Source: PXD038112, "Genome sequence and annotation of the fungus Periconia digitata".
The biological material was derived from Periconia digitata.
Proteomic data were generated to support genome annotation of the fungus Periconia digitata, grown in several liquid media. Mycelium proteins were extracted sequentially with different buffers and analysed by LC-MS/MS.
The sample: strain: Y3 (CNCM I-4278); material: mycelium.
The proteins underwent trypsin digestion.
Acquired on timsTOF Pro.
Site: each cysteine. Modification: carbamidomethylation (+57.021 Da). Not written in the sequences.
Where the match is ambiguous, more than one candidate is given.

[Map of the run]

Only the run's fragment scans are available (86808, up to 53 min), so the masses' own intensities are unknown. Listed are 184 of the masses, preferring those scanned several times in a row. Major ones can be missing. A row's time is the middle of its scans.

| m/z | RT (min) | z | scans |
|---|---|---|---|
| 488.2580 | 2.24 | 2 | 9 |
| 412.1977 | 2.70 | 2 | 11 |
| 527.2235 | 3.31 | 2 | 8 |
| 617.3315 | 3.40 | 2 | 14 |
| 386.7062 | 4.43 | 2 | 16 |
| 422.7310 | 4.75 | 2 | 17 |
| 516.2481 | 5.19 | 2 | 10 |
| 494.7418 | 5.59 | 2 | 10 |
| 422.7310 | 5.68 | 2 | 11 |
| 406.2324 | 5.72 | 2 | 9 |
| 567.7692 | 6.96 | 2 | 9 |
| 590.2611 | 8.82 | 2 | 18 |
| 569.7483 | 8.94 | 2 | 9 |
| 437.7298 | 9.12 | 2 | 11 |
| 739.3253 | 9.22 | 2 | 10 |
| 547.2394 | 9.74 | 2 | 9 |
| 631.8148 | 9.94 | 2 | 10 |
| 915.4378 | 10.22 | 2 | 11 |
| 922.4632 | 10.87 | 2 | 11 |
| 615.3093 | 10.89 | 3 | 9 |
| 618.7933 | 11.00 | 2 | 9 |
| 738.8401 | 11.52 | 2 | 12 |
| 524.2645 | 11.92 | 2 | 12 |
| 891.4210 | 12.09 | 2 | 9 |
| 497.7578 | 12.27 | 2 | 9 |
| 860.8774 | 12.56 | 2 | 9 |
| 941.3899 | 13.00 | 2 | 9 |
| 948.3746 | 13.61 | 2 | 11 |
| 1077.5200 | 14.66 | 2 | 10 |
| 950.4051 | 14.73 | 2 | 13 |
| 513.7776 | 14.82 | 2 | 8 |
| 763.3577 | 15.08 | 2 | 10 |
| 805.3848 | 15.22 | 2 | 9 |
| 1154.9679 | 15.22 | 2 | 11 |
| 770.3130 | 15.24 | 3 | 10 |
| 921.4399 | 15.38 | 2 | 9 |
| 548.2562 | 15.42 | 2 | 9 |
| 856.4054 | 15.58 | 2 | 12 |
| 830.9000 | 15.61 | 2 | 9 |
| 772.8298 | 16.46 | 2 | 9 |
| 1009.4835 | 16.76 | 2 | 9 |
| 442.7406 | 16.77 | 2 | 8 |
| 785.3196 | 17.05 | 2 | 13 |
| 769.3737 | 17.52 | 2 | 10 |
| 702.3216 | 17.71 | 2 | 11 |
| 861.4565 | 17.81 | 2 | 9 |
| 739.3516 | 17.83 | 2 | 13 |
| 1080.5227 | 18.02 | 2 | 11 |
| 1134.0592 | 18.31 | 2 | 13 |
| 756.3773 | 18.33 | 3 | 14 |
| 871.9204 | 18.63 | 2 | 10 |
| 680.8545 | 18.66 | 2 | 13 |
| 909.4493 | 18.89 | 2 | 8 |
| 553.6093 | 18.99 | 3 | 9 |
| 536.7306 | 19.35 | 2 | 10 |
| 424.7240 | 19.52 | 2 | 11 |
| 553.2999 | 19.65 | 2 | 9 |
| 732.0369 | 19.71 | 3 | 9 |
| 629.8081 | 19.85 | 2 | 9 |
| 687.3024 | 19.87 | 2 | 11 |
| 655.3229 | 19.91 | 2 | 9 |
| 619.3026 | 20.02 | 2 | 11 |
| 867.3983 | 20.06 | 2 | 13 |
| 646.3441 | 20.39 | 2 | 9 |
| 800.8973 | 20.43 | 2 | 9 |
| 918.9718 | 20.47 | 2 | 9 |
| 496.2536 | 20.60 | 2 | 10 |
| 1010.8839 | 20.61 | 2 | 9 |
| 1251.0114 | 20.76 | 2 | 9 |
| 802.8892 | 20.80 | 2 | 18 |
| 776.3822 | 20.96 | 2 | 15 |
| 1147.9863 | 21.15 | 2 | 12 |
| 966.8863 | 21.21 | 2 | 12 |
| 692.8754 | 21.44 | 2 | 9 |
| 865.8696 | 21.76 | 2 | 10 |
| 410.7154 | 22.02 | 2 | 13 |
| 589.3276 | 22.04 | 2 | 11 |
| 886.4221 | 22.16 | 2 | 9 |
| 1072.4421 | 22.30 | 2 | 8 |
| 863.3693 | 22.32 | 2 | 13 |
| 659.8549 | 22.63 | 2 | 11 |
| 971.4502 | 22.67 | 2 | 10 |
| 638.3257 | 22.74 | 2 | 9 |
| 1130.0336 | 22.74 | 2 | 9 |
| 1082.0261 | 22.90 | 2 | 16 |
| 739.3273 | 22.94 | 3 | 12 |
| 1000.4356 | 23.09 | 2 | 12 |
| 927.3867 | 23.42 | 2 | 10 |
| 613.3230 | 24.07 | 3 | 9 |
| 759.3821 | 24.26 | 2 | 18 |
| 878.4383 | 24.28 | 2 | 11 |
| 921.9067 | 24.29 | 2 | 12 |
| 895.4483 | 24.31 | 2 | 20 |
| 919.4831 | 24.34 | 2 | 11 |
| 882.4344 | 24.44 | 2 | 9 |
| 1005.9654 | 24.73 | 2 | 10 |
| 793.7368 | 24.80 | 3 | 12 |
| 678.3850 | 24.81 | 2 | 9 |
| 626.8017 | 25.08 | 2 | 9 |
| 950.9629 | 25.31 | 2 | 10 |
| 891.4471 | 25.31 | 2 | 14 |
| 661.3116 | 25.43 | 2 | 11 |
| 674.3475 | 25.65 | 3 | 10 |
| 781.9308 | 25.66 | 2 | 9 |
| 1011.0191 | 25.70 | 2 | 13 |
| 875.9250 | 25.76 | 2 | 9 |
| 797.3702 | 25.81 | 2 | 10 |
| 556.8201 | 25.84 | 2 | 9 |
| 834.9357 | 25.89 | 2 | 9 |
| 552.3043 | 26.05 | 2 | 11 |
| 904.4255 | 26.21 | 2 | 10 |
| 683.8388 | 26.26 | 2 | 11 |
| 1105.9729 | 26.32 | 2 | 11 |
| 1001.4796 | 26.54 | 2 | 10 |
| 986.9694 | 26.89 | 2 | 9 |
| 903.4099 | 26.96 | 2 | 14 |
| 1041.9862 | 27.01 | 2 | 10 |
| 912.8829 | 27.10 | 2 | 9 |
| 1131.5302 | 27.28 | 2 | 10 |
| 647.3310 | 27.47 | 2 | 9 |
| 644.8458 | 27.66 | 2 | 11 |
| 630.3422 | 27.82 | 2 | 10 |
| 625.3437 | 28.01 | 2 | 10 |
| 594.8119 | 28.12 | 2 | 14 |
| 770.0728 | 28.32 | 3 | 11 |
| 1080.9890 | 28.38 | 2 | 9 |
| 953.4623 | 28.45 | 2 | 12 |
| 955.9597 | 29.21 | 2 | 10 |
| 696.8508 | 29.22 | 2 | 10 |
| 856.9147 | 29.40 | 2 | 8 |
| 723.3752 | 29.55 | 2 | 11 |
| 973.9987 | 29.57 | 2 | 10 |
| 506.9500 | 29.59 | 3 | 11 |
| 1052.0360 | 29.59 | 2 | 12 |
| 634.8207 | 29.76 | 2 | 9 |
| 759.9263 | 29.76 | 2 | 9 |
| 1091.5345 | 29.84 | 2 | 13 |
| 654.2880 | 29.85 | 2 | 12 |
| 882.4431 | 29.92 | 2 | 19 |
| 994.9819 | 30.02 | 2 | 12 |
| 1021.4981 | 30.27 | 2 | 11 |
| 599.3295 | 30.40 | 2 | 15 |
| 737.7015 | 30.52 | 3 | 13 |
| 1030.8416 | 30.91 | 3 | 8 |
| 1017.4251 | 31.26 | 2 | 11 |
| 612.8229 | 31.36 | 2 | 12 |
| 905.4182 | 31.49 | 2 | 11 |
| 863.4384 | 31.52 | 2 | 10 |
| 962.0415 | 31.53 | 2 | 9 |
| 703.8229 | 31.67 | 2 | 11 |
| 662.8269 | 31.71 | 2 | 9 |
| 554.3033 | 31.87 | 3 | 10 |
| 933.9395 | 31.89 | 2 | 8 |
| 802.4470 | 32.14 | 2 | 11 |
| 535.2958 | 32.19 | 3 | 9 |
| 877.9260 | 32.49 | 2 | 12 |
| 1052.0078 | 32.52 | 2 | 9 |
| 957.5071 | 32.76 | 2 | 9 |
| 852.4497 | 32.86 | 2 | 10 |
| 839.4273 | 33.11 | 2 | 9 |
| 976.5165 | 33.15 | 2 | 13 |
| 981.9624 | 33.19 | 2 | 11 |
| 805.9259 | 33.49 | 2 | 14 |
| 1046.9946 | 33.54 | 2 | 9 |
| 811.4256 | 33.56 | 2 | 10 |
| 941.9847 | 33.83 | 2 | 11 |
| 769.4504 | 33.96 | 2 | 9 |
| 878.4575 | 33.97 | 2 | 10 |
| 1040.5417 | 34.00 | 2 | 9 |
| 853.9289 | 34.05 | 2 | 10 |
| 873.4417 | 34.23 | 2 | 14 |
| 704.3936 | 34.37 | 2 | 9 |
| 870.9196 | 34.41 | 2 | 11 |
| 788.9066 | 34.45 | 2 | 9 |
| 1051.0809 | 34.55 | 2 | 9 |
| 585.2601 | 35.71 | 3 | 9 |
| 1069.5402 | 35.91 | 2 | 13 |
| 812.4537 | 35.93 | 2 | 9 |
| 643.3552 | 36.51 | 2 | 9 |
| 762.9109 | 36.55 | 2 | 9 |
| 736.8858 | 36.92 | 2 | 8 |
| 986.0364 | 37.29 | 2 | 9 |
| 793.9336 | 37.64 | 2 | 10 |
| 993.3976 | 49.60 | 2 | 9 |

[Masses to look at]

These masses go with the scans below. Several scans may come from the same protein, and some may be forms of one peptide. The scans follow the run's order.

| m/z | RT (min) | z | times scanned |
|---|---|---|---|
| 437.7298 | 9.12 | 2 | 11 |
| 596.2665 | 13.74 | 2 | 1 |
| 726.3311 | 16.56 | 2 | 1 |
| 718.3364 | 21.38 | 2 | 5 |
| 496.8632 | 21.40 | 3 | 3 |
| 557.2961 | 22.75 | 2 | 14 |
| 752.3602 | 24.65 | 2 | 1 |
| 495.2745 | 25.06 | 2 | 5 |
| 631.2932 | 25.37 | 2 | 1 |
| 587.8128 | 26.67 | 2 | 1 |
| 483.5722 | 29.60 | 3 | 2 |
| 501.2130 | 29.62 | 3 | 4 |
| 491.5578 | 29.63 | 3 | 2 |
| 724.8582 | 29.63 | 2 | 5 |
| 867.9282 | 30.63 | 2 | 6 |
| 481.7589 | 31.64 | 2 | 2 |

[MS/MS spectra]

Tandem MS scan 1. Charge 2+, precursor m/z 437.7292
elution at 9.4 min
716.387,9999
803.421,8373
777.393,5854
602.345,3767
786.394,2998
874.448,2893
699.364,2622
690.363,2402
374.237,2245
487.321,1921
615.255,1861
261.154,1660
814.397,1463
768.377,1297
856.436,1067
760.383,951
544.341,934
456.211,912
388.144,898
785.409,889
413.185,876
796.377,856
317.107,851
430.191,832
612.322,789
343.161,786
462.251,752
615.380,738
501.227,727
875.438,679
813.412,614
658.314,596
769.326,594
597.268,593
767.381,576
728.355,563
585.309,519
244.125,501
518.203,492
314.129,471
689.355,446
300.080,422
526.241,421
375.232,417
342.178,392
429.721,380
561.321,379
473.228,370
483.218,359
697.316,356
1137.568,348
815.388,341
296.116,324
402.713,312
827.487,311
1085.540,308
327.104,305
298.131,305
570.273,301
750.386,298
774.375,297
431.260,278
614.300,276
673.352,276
Peptide candidates:
* ASNDLINK (confidence 0.99)
From: Mitochondrial outer membrane protein porin (PDIGIT_LOCUS11759, A0A9W4XNQ1)
Fragment annotation: 261.154 y2 | 374.237 y3 | 487.321 y4 | 602.345 y5 | 716.387 y6 | 803.421 y7 | 388.144 b4 | 501.227 b5 | 728.355 b7 | 244.125 y2-17 | 699.364 y6-17 | 785.409 y7-18 | 786.394 y7-17 | 483.218 b5-18 | 317.107 internal-SND | 343.161 internal-NDL | 430.191 internal-SNDL

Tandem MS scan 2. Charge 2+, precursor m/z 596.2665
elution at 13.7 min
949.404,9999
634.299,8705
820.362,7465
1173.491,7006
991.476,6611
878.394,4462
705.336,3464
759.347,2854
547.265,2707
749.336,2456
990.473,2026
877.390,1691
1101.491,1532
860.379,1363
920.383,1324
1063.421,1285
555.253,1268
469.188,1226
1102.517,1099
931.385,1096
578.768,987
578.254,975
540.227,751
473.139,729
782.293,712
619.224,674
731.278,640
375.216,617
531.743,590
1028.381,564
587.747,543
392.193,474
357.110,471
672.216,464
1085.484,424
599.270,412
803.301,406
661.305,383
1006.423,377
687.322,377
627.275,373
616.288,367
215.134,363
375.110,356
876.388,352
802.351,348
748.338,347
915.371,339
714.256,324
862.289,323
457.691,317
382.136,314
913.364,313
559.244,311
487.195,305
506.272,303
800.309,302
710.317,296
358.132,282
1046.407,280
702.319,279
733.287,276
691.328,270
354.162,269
Peptide candidates:
* EIEDASGDDLK (confidence 0.99)
From: non-chaperonin molecular chaperone ATPase (PDIGIT_LOCUS2044, A0A9W4U319)
Fragment annotation: 547.265 y5 | 634.299 y6 | 705.336 y7 | 820.362 y8 | 949.404 y9 | 531.743 y10^2 | 487.195 b4 | 616.288 y6-18 | 687.322 y7-18 | 802.351 y8-18 | 931.385 y9-18 | 354.162 b3-18 | 469.188 b4-18 | 540.227 b5-18 | 375.110 internal-SGDD

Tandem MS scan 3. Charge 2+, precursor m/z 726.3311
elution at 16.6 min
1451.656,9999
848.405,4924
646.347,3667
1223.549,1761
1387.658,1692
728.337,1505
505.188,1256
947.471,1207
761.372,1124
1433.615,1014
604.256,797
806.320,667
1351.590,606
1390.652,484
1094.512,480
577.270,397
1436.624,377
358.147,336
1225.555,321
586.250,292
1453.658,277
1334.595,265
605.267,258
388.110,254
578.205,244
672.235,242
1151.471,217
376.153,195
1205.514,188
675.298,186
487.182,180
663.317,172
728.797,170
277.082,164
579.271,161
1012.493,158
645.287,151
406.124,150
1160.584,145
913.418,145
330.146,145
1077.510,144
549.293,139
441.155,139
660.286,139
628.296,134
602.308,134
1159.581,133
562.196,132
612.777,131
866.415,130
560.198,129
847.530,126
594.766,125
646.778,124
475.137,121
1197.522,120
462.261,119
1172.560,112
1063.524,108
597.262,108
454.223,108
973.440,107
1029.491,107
Peptide candidates:
* VEEM(ox)VSDPSSSLR (confidence 0.99)
From: non-chaperonin molecular chaperone ATPase (PDIGIT_LOCUS2044, A0A9W4U319)
Fragment annotation: 462.261 y4 | 549.293 y5 | 646.347 y6 | 761.372 y7 | 848.405 y8 | 947.471 y9 | 1094.512 y10 | 1223.549 y11 | 505.188 b4 | 604.256 b5 | 806.320 b7 | 1334.595 y12-18 | 487.182 b4-18 | 586.250 b5-18 | 1451.656 precursor | 277.082 internal-EM(ox) | 376.153 internal-EM(ox)V | 406.124 internal-EEM(ox)

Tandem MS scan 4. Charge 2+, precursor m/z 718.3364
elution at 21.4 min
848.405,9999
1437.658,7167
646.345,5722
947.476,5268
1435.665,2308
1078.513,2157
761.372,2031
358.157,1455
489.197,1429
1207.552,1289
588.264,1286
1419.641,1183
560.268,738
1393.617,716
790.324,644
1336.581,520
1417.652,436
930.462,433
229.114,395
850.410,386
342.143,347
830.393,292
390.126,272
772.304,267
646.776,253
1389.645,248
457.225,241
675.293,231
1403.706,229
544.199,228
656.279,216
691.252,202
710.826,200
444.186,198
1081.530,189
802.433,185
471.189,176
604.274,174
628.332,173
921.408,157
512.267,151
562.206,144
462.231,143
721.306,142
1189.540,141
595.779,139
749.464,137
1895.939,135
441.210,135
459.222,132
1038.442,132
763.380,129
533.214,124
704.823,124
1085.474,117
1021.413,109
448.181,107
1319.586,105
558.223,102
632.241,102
Relative to scan 3, this peptide measures about 15.99 Da lighter. Recurring here: that scan's y6, y7, y8 and y9. Shifted by that mass: that scan's b4 to 489.197, b5 to 588.264, b7 to 790.324, y10 to 1078.513, y11 to 1207.552.
Peptide candidates:
* VEEMVSDPSSSLR (confidence 0.99)
From: non-chaperonin molecular chaperone ATPase (PDIGIT_LOCUS2044, A0A9W4U319)
Fragment annotation: 646.345 y6 | 761.372 y7 | 848.405 y8 | 947.476 y9 | 1078.513 y10 | 1207.552 y11 | 604.274 y11^2 | 1336.581 y12 | 229.114 b2 | 358.157 b3 | 489.197 b4 | 588.264 b5 | 675.293 b6 | 790.324 b7 | 628.332 y6-18 | 830.393 y8-18 | 1189.540 y11-18 | 1319.586 y12-17 | 471.189 b4-18 | 772.304 b7-18 | 560.268 a5 | 1435.665 precursor | 390.126 internal-EEM

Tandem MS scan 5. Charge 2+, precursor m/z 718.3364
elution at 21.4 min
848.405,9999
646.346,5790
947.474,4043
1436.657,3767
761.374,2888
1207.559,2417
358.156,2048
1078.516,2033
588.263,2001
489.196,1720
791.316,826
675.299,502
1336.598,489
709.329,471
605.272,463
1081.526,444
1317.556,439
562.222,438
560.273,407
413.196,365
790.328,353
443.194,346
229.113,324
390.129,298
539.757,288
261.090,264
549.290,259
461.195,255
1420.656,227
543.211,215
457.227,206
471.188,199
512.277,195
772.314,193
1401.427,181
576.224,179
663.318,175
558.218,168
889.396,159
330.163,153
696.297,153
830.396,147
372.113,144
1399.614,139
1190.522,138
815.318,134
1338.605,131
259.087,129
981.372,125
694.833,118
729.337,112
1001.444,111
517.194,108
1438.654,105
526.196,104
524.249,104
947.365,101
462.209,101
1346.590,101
Same precursor as scan 4 and at about the same time. Recurring here: scan 4's b7, y6, y7, y8, y9, y10, y11 and y12.
Peptide candidates:
* VEEMVSDPSSSLR (confidence 0.99)
From: non-chaperonin molecular chaperone ATPase (PDIGIT_LOCUS2044, A0A9W4U319)
Fragment annotation: 549.290 y5 | 646.346 y6 | 761.374 y7 | 848.405 y8 | 947.474 y9 | 1078.516 y10 | 539.757 y10^2 | 1207.559 y11 | 1336.598 y12 | 229.113 b2 | 358.156 b3 | 489.196 b4 | 588.263 b5 | 675.299 b6 | 790.328 b7 | 830.396 y8-18 | 1190.522 y11-17 | 471.188 b4-18 | 772.314 b7-18 | 330.163 a3 | 560.273 a5 | 709.329 precursor-18^2 | 261.090 internal-EM | 390.129 internal-EEM

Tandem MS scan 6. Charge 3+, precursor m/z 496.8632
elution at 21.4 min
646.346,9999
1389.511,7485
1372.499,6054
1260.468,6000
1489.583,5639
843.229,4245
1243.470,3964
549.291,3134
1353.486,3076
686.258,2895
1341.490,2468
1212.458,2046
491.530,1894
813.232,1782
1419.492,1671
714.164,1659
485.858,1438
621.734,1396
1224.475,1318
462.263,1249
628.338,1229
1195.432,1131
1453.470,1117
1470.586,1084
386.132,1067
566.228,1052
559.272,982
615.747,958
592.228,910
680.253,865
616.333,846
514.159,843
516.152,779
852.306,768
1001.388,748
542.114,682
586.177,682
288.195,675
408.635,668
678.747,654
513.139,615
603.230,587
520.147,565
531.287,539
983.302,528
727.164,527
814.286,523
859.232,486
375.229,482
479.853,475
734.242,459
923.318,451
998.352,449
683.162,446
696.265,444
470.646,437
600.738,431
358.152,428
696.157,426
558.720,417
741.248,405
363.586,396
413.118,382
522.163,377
Relative to scan 4, the neutral mass is about 52.91 Da heavier. The peaks in common include scan 4's b3 and y6. Shifted by that mass: that scan's b7 to 843.229, y7 to 814.286, y11 to 1260.468, y12 to 1389.511.
Peptide candidates:
* VEEMVSDPSSSLR, carrying an iron(III) ion in place of three protons (+52.911 Da) at an undetermined site (confidence 0.90)
From: non-chaperonin molecular chaperone ATPase (PDIGIT_LOCUS2044, A0A9W4U319)
Fragment annotation: 288.195 y2 | 375.229 y3 | 462.263 y4 | 549.291 y5 | 646.346 y6 | 814.286 y7 | 566.228 y10^2 | 1260.468 y11 | 1389.511 y12 | 358.152 b3 | 843.229 b7 | 531.287 y5-18 | 628.338 y6-18 | 1243.470 y11-17 | 621.734 y11-18^2 | 1372.499 y12-17 | 686.258 y12-18^2

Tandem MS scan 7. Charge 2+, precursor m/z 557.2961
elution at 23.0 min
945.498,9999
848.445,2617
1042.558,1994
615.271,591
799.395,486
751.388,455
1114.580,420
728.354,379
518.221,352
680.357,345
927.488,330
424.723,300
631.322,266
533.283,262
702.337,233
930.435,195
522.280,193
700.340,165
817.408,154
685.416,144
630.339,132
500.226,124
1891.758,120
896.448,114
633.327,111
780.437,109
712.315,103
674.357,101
Peptide candidates:
* APPPAFSDIAK (confidence 0.99)
From: Mitochondrial outer membrane protein porin (PDIGIT_LOCUS11759, A0A9W4XNQ1)
Fragment annotation: 533.283 y5 | 680.357 y6 | 751.388 y7 | 848.445 y8 | 424.723 y8^2 | 945.498 y9 | 1042.558 y10 | 896.448 b9 | 927.488 y9-18 | 518.221 internal-PAFSD | 615.271 internal-PPAFSD

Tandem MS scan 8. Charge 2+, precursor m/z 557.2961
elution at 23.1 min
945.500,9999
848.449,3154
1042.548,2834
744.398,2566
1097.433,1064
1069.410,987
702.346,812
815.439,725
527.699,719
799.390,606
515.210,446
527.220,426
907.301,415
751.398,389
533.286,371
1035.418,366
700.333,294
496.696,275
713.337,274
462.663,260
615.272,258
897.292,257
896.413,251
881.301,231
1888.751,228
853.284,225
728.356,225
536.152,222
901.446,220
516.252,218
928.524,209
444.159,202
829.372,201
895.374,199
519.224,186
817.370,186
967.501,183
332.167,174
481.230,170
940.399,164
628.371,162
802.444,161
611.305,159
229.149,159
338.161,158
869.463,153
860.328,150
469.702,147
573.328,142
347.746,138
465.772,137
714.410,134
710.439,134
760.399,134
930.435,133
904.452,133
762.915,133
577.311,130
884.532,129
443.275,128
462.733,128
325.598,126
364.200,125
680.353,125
Same precursor as scan 7 and at about the same time. The peaks in common include scan 7's y5, y6, y7, y8, y9 and y10.
Peptide candidates:
* APPPAFSDIAK (confidence 0.99)
From: Mitochondrial outer membrane protein porin (PDIGIT_LOCUS11759, A0A9W4XNQ1)
Fragment annotation: 533.286 y5 | 680.353 y6 | 751.398 y7 | 848.449 y8 | 945.500 y9 | 1042.548 y10 | 967.501 b10 | 332.167 y6-17^2 | 615.272 internal-PPAFSD

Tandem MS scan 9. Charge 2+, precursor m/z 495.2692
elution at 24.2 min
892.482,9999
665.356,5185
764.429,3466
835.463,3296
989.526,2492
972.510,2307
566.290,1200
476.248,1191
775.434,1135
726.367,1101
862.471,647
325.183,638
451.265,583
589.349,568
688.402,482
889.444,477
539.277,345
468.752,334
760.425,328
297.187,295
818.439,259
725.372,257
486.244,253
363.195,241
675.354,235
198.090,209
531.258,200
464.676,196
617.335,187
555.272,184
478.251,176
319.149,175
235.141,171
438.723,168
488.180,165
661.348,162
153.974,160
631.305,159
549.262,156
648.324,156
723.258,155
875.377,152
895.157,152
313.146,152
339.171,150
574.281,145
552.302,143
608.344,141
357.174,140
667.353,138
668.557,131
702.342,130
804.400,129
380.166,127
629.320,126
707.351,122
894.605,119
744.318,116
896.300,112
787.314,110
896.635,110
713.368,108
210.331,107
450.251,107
Peptide candidates:
* PGAVVDYLR (confidence 0.99)
From: DUF1688-domain-containing protein (PDIGIT_LOCUS12794, A0A9W4UNW0)
Fragment annotation: 451.265 y3 | 566.290 y4 | 665.356 y5 | 764.429 y6 | 835.463 y7 | 892.482 y8 | 325.183 b4 | 539.277 b6 | 702.342 b7 | 549.262 y4-17 | 648.324 y5-17 | 818.439 y7-17

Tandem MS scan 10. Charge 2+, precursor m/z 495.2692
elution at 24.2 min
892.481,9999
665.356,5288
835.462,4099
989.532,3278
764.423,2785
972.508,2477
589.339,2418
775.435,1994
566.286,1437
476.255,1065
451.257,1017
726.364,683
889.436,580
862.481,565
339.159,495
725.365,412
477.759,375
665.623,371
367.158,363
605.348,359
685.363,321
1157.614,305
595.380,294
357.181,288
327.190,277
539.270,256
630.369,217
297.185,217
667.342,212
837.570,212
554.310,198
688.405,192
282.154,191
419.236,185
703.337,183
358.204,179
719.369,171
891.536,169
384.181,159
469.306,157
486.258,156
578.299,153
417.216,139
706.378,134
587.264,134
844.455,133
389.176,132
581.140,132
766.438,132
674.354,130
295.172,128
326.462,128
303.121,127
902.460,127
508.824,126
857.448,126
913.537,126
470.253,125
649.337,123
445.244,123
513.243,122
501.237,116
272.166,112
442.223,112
The same precursor as scan 9 and at about the same time. Shared peaks include scan 9's y4, y5, y6, y7 and y8.
Peptide candidates:
* PGAVVDYLR (confidence 0.99)
From: DUF1688-domain-containing protein (PDIGIT_LOCUS12794, A0A9W4UNW0)
Fragment annotation: 566.286 y4 | 665.356 y5 | 764.423 y6 | 835.462 y7 | 892.481 y8 | 989.532 precursor

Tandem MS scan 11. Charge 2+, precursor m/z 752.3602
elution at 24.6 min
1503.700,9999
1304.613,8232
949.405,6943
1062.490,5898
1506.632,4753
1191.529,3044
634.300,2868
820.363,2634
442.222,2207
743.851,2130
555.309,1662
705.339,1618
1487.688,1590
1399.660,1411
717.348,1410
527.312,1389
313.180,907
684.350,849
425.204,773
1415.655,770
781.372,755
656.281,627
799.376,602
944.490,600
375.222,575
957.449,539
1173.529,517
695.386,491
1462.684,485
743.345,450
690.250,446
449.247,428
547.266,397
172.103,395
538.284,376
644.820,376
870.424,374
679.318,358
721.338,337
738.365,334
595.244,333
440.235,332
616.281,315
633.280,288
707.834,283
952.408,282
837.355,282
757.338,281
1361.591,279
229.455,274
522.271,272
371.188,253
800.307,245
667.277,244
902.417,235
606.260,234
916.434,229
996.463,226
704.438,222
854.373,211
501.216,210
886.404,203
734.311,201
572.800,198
Compared with scan 2, the neutral mass is about 312.19 Da heavier. The peaks in common include scan 2's y5, y6, y7, y8 and y9. Moved by the same mass: that scan's b4 to 799.376 (b7 here).
Peptide candidates:
* AQLEIEDASGDDLK (confidence 0.99)
From: non-chaperonin molecular chaperone ATPase (PDIGIT_LOCUS2044, A0A9W4U319)
Fragment annotation: 375.222 y3 | 547.266 y5 | 634.300 y6 | 705.339 y7 | 820.363 y8 | 949.405 y9 | 1062.490 y10 | 1191.529 y11 | 1304.613 y12 | 313.180 b3 | 442.222 b4 | 555.309 b5 | 684.350 b6 | 799.376 b7 | 870.424 b8 | 957.449 b9 | 1173.529 y11-18 | 1415.655 y13-17 | 707.834 y13-18^2 | 425.204 b4-17 | 538.284 b5-17 | 781.372 b7-18 | 996.463 b10-18 | 527.312 a5 | 743.345 precursor-18^2 | 743.851 precursor-17^2 | 1503.700 precursor | 371.188 internal-QLE

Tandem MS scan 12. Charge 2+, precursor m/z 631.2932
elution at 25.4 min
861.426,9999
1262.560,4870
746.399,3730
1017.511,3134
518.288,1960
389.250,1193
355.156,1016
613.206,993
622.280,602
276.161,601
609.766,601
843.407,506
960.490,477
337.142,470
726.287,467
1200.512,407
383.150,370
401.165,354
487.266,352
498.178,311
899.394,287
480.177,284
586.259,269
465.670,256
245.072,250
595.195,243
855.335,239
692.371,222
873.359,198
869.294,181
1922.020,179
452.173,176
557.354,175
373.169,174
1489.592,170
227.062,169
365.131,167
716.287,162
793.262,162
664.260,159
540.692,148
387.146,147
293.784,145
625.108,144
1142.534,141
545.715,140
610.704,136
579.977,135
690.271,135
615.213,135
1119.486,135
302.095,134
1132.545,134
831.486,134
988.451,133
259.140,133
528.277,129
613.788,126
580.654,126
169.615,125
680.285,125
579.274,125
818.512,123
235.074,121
Peptide candidates:
* EDGVDDLEITR (confidence 0.99)
From: DUF1688-domain-containing protein (PDIGIT_LOCUS12794, A0A9W4UNW0)
Fragment annotation: 276.161 y2 | 389.250 y3 | 518.288 y4 | 746.399 y6 | 861.426 y7 | 960.490 y8 | 1017.511 y9 | 1132.545 y10 | 245.072 b2 | 302.095 b3 | 401.165 b4 | 259.140 y2-17 | 843.407 y7-18 | 227.062 b2-18 | 383.150 b4-18 | 498.178 b5-18 | 613.206 b6-18 | 726.287 b7-18 | 855.335 b8-18 | 373.169 a4 | 622.280 precursor-18^2 | 387.146 internal-DGVD

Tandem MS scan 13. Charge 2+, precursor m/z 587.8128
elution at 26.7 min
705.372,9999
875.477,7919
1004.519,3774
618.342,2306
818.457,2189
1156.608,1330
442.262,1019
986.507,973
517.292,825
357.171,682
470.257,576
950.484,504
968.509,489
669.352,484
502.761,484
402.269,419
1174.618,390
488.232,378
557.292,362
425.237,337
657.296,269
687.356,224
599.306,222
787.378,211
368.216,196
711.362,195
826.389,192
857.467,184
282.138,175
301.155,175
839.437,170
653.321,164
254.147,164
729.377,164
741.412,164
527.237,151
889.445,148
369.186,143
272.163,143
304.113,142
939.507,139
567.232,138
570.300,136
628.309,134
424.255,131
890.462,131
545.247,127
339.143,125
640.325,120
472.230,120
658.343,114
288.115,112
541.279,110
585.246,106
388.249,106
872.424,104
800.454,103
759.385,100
Peptide candidates:
* GLEGLSTDALAK (confidence 0.99)
From: DUF1688-domain-containing protein (PDIGIT_LOCUS12794, A0A9W4UNW0)
Fragment annotation: 402.269 y4 | 517.292 y5 | 618.342 y6 | 705.372 y7 | 818.457 y8 | 875.477 y9 | 1004.519 y10 | 502.761 y10^2 | 357.171 b4 | 470.257 b5 | 557.292 b6 | 658.343 b7 | 687.356 y7-18 | 800.454 y8-18 | 857.467 y9-18 | 986.507 y10-18 | 640.325 b7-18 | 826.389 b9-18 | 442.262 a5 | 1174.618 precursor | 288.115 internal-TDA | 304.113 internal-STD

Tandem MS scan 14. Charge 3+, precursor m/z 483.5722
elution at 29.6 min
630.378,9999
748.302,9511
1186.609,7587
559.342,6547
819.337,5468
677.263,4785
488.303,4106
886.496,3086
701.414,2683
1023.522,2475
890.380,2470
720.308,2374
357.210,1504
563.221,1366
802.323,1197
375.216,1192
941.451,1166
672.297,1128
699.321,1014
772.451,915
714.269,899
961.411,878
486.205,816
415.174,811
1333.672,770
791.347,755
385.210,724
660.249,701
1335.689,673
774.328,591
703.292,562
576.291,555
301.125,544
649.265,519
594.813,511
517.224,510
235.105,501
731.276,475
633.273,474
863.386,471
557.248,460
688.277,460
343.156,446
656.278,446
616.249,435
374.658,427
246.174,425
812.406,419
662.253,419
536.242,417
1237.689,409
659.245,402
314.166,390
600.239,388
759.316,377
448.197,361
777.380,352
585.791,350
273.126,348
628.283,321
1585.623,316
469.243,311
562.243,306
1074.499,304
Peptide candidates:
* DFYHNAAAALEVK (confidence 0.99)
From: Mitochondrial outer membrane protein porin (PDIGIT_LOCUS11759, A0A9W4XNQ1)
Fragment annotation: 375.216 y3 | 488.303 y4 | 559.342 y5 | 630.378 y6 | 701.414 y7 | 772.451 y8 | 886.496 y9 | 1186.609 y11 | 1333.672 y12 | 563.221 b4 | 677.263 b5 | 748.302 b6 | 374.658 b6^2 | 819.337 b7 | 890.380 b8 | 961.411 b9 | 1074.499 b10 | 357.210 y3-18 | 659.245 b5-18 | 731.276 b6-17 | 235.105 a2 | 649.265 a5 | 720.308 a6 | 791.347 a7 | 301.125 internal-YH | 448.197 internal-FYH | 486.205 internal-YHNA

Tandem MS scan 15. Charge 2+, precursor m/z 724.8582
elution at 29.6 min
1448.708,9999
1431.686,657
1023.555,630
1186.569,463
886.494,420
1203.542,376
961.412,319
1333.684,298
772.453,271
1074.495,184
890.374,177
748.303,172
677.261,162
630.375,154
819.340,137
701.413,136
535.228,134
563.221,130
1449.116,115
The same neutral mass as scan 14, in a different charge state and at about the same time. Shared peaks include scan 14's b8, b9, b10, y6, y7, y8, y9 and y12.
Peptide candidates:
* DFYHNAAAALEVK (confidence 0.99)
From: Mitochondrial outer membrane protein porin (PDIGIT_LOCUS11759, A0A9W4XNQ1)
Fragment annotation: 630.375 y6 | 701.413 y7 | 772.453 y8 | 886.494 y9 | 1023.555 y10 | 1333.684 y12 | 563.221 b4 | 677.261 b5 | 748.303 b6 | 819.340 b7 | 890.374 b8 | 961.412 b9 | 1074.495 b10 | 1203.542 b11 | 535.228 a4 | 1448.708 precursor

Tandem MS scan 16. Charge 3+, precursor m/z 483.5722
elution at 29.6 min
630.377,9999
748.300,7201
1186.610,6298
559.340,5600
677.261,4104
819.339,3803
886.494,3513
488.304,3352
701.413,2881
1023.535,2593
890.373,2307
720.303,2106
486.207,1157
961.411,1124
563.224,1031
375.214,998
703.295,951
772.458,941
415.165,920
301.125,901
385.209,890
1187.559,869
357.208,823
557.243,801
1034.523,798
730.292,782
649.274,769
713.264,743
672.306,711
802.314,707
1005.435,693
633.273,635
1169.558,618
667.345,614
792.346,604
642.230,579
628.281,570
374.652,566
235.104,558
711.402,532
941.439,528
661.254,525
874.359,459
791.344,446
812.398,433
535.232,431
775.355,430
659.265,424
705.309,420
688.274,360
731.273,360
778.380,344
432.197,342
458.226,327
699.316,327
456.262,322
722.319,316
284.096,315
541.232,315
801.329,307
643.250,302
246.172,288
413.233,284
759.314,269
Same precursor as scan 14 and at about the same time. The peaks in common include that scan's b9, y4, y5, y6, y7, y8, y9 and y11.
Peptide candidates:
* DFYHNAAAALEVK (confidence 0.99)
From: Mitochondrial outer membrane protein porin (PDIGIT_LOCUS11759, A0A9W4XNQ1)
Fragment annotation: 488.304 y4 | 559.340 y5 | 630.377 y6 | 701.413 y7 | 772.458 y8 | 886.494 y9 | 1186.610 y11 | 667.345 y12^2 | 563.224 b4 | 677.261 b5 | 748.300 b6 | 374.652 b6^2 | 819.339 b7 | 890.373 b8 | 961.411 b9 | 357.208 y3-18 | 730.292 b6-18 | 731.273 b6-17 | 801.329 b7-18 | 802.314 b7-17 | 235.104 a2 | 720.303 a6 | 791.344 a7 | 301.125 internal-YH | 486.207 internal-YHNA

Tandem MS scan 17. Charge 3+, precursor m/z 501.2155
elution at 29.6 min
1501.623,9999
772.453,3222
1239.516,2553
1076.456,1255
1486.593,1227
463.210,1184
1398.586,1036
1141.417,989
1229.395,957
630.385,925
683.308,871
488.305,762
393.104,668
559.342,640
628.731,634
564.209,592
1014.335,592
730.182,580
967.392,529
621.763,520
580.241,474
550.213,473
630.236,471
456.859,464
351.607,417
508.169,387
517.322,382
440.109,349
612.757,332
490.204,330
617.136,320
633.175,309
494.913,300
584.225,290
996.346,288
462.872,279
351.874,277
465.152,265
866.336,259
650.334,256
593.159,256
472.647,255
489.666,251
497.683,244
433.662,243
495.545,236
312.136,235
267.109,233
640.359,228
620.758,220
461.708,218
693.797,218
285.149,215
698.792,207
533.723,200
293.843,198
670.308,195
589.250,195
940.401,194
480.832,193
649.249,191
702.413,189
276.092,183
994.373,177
Peptide candidates: no peptide assigned

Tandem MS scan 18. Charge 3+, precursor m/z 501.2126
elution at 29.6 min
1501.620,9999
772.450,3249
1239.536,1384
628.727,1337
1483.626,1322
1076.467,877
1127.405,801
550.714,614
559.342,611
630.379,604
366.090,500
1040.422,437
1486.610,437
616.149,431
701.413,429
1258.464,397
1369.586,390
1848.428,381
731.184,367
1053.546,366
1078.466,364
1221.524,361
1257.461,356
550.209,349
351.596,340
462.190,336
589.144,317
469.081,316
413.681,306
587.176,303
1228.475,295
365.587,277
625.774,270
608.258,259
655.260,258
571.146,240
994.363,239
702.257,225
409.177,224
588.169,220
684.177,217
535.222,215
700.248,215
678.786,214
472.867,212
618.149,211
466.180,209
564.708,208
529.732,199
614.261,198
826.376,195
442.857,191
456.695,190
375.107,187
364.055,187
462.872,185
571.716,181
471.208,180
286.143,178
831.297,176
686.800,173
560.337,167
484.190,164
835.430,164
Peptide candidates: no confident match

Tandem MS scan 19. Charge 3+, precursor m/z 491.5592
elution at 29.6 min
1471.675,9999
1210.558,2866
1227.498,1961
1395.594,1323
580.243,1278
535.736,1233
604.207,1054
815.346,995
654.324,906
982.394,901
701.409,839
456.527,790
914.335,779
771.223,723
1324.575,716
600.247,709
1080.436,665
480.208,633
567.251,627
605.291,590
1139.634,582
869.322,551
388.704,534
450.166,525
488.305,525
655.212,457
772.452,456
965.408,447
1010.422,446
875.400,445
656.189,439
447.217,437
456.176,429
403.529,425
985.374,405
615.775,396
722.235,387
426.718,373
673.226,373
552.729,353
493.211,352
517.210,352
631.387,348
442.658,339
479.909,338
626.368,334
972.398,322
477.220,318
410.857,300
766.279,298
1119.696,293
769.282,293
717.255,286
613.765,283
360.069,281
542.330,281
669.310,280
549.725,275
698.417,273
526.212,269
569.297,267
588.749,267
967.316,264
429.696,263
Peptide candidates:
* DFYHNAAAALEVK plus an aluminium ion in place of three protons (+23.958 Da), site not determined (confidence 0.40)
From: Mitochondrial outer membrane protein porin (PDIGIT_LOCUS11759, A0A9W4XNQ1), if the peptide is right
Fragment annotation: 488.305 y4 | 701.409 y7 | 772.452 y8 | 914.335 b8 | 985.374 b9 | 549.725 b10^2 | 1227.498 b11 | 1080.436 b10-18

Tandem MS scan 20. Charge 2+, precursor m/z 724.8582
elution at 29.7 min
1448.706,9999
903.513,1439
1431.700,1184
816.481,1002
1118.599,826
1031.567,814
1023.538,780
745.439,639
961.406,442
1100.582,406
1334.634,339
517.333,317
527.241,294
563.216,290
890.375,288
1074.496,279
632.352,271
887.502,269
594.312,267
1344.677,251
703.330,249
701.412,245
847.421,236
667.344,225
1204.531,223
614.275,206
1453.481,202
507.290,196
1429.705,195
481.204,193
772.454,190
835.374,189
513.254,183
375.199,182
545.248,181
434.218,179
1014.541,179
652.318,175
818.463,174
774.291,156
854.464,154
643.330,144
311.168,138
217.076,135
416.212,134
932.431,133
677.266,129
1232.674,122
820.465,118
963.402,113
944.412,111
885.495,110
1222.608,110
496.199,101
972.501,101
Same precursor as scan 15 and at about the same time. Shared peaks include that scan's b4, b5, b8, b9, b10, y7, y8 and y10.
Peptide candidates:
* DFYHNAAAALEVK (confidence 0.90)
From: Mitochondrial outer membrane protein porin (PDIGIT_LOCUS11759, A0A9W4XNQ1)
Fragment annotation: 701.412 y7 | 772.454 y8 | 1023.538 y10 | 667.344 y12^2 | 563.216 b4 | 677.266 b5 | 890.375 b8 | 961.406 b9 | 481.204 b9^2 | 1074.496 b10 | 1448.706 precursor
Likely also present: TDLSQSALDSAVLK/2 at m/z 724.38, with 517.333 y5 | 545.248 b5 | 632.352 y6 | 745.439 y7 | 816.481 y8 | 903.513 y9 | 1031.567 y10 | 1118.599 y11

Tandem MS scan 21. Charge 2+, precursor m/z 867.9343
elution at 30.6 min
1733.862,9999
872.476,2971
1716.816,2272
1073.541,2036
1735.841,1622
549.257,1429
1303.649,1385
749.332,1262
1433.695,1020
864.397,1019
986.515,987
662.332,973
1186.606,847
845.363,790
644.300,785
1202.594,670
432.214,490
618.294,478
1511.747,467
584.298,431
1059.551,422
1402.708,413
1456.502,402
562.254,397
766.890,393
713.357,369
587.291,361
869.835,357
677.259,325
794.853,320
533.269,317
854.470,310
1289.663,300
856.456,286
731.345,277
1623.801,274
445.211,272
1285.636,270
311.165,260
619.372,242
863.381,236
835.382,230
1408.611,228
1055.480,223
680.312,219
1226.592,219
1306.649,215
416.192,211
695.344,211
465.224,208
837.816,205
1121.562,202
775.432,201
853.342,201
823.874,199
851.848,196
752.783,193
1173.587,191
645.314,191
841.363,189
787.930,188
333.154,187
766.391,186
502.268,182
Peptide candidates:
* GFQVTESNPLLGTESR (confidence 0.99)
From: DUF1688-domain-containing protein (PDIGIT_LOCUS12794, A0A9W4UNW0)
Fragment annotation: 549.257 y5 | 662.332 y6 | 775.432 y7 | 872.476 y8 | 986.515 y9 | 1202.594 y11 | 1303.649 y12 | 1402.708 y13 | 333.154 b3 | 432.214 b4 | 533.269 b5 | 749.332 b7 | 863.381 b8 | 1073.541 b10 | 1186.606 b11 | 645.314 y6-17 | 854.470 y8-18 | 1285.636 y12-18 | 644.300 b6-18 | 731.345 b7-18 | 845.363 b8-18 | 1226.592 b12-17

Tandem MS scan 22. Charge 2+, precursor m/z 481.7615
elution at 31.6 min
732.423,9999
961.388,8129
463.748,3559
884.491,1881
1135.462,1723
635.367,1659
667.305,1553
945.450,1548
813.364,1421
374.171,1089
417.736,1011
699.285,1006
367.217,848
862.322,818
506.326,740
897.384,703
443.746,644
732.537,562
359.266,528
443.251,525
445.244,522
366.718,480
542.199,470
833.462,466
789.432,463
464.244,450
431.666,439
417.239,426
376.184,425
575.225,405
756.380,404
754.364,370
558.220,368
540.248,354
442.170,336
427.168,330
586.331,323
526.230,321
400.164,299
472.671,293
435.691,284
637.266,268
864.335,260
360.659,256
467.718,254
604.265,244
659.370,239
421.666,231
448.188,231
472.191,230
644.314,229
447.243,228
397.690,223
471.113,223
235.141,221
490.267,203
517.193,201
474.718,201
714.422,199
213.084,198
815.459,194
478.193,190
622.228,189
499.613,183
Peptide candidates:
* (ac)-STPEFVIK (confidence 0.99)
From: Mitochondrial outer membrane protein porin (PDIGIT_LOCUS11759, A0A9W4XNQ1)
Fragment annotation: 359.266 y3 | 506.326 y4 | 635.367 y5 | 732.423 y6 | 366.718 y6^2 | 833.462 y7 | 417.239 y7^2 | 604.265 b5 | 714.422 y6-18 | 815.459 y7-18 | 213.084 b2-18 | 374.171 internal-PEF | 376.184 internal-EFV

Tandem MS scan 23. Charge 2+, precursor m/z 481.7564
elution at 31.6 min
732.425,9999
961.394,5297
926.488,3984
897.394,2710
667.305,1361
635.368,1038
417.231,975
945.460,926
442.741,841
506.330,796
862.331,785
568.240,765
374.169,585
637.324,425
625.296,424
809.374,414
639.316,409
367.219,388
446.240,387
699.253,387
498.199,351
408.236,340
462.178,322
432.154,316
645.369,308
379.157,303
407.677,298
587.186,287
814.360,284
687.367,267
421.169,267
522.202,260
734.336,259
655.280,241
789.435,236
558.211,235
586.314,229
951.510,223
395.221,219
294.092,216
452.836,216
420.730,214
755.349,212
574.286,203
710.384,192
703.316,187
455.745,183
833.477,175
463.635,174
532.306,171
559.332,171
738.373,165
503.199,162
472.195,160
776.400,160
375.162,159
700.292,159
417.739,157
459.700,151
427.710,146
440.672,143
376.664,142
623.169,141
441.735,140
Same precursor as scan 22 and at about the same time. Shared peaks include scan 22's y4, y5, y6, y7 and y7^2.
Peptide candidates:
* (ac)-STPEFVIK (confidence 0.95)
From: Mitochondrial outer membrane protein porin (PDIGIT_LOCUS11759, A0A9W4XNQ1)
Fragment annotation: 506.330 y4 | 635.368 y5 | 732.425 y6 | 833.477 y7 | 417.231 y7^2 | 703.316 b6 | 408.236 y7-18^2 | 374.169 internal-PEF

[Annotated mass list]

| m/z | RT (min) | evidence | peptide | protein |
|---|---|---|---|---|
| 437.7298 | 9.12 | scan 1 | ASNDLINK | Mitochondrial outer membrane protein porin (A0A9W4XNQ1) |
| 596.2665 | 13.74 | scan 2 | EIEDASGDDLK | non-chaperonin molecular chaperone ATPase (A0A9W4U319) |
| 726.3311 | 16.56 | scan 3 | VEEM(ox)VSDPSSSLR | non-chaperonin molecular chaperone ATPase (A0A9W4U319) |
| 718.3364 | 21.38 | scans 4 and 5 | VEEMVSDPSSSLR | non-chaperonin molecular chaperone ATPase (A0A9W4U319) |
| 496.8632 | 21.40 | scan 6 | VEEMVSDPSSSLR plus an iron(III) ion in place of three protons (+52.911 Da), site not determined | non-chaperonin molecular chaperone ATPase (A0A9W4U319) |
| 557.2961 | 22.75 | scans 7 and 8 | APPPAFSDIAK | Mitochondrial outer membrane protein porin (A0A9W4XNQ1) |
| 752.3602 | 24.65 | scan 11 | AQLEIEDASGDDLK | non-chaperonin molecular chaperone ATPase (A0A9W4U319) |
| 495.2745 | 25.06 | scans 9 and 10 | PGAVVDYLR | DUF1688-domain-containing protein (A0A9W4UNW0) |
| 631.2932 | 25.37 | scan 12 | EDGVDDLEITR | DUF1688-domain-containing protein (A0A9W4UNW0) |
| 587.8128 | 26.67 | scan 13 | GLEGLSTDALAK | DUF1688-domain-containing protein (A0A9W4UNW0) |
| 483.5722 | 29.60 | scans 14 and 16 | DFYHNAAAALEVK | Mitochondrial outer membrane protein porin (A0A9W4XNQ1) |
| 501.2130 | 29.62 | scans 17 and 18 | not assigned | - |
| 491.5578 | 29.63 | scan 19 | DFYHNAAAALEVK and an aluminium ion in place of three protons (+23.958 Da), position not fixed by the fragments (only a guess) | Mitochondrial outer membrane protein porin (A0A9W4XNQ1), if the peptide is right |
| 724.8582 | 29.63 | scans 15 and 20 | DFYHNAAAALEVK | Mitochondrial outer membrane protein porin (A0A9W4XNQ1) |
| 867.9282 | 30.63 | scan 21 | GFQVTESNPLLGTESR | DUF1688-domain-containing protein (A0A9W4UNW0) |
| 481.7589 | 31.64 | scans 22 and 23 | (ac)-STPEFVIK | Mitochondrial outer membrane protein porin (A0A9W4XNQ1) |

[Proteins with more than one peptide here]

- Scans 1, 7, 8, 14, 15, 16, 20, 22 and 23: 4 peptides of Mitochondrial outer membrane protein porin (PDIGIT_LOCUS11759, A0A9W4XNQ1). These scans cover residues 2-9 and 16-47 of its 299 residues. Scan 19 may belong here too.
- Scans 2, 3, 4, 5, 6 and 11: 3 peptides of non-chaperonin molecular chaperone ATPase (PDIGIT_LOCUS2044, A0A9W4U319). These scans cover residues 554-566 and 584-597 of its 614 residues.
- Scans 9, 10, 12, 13 and 21: 4 peptides of DUF1688-domain-containing protein (PDIGIT_LOCUS12794, A0A9W4UNW0). These scans cover residues 89-99, 164-191 and 215-223 of its 429 residues.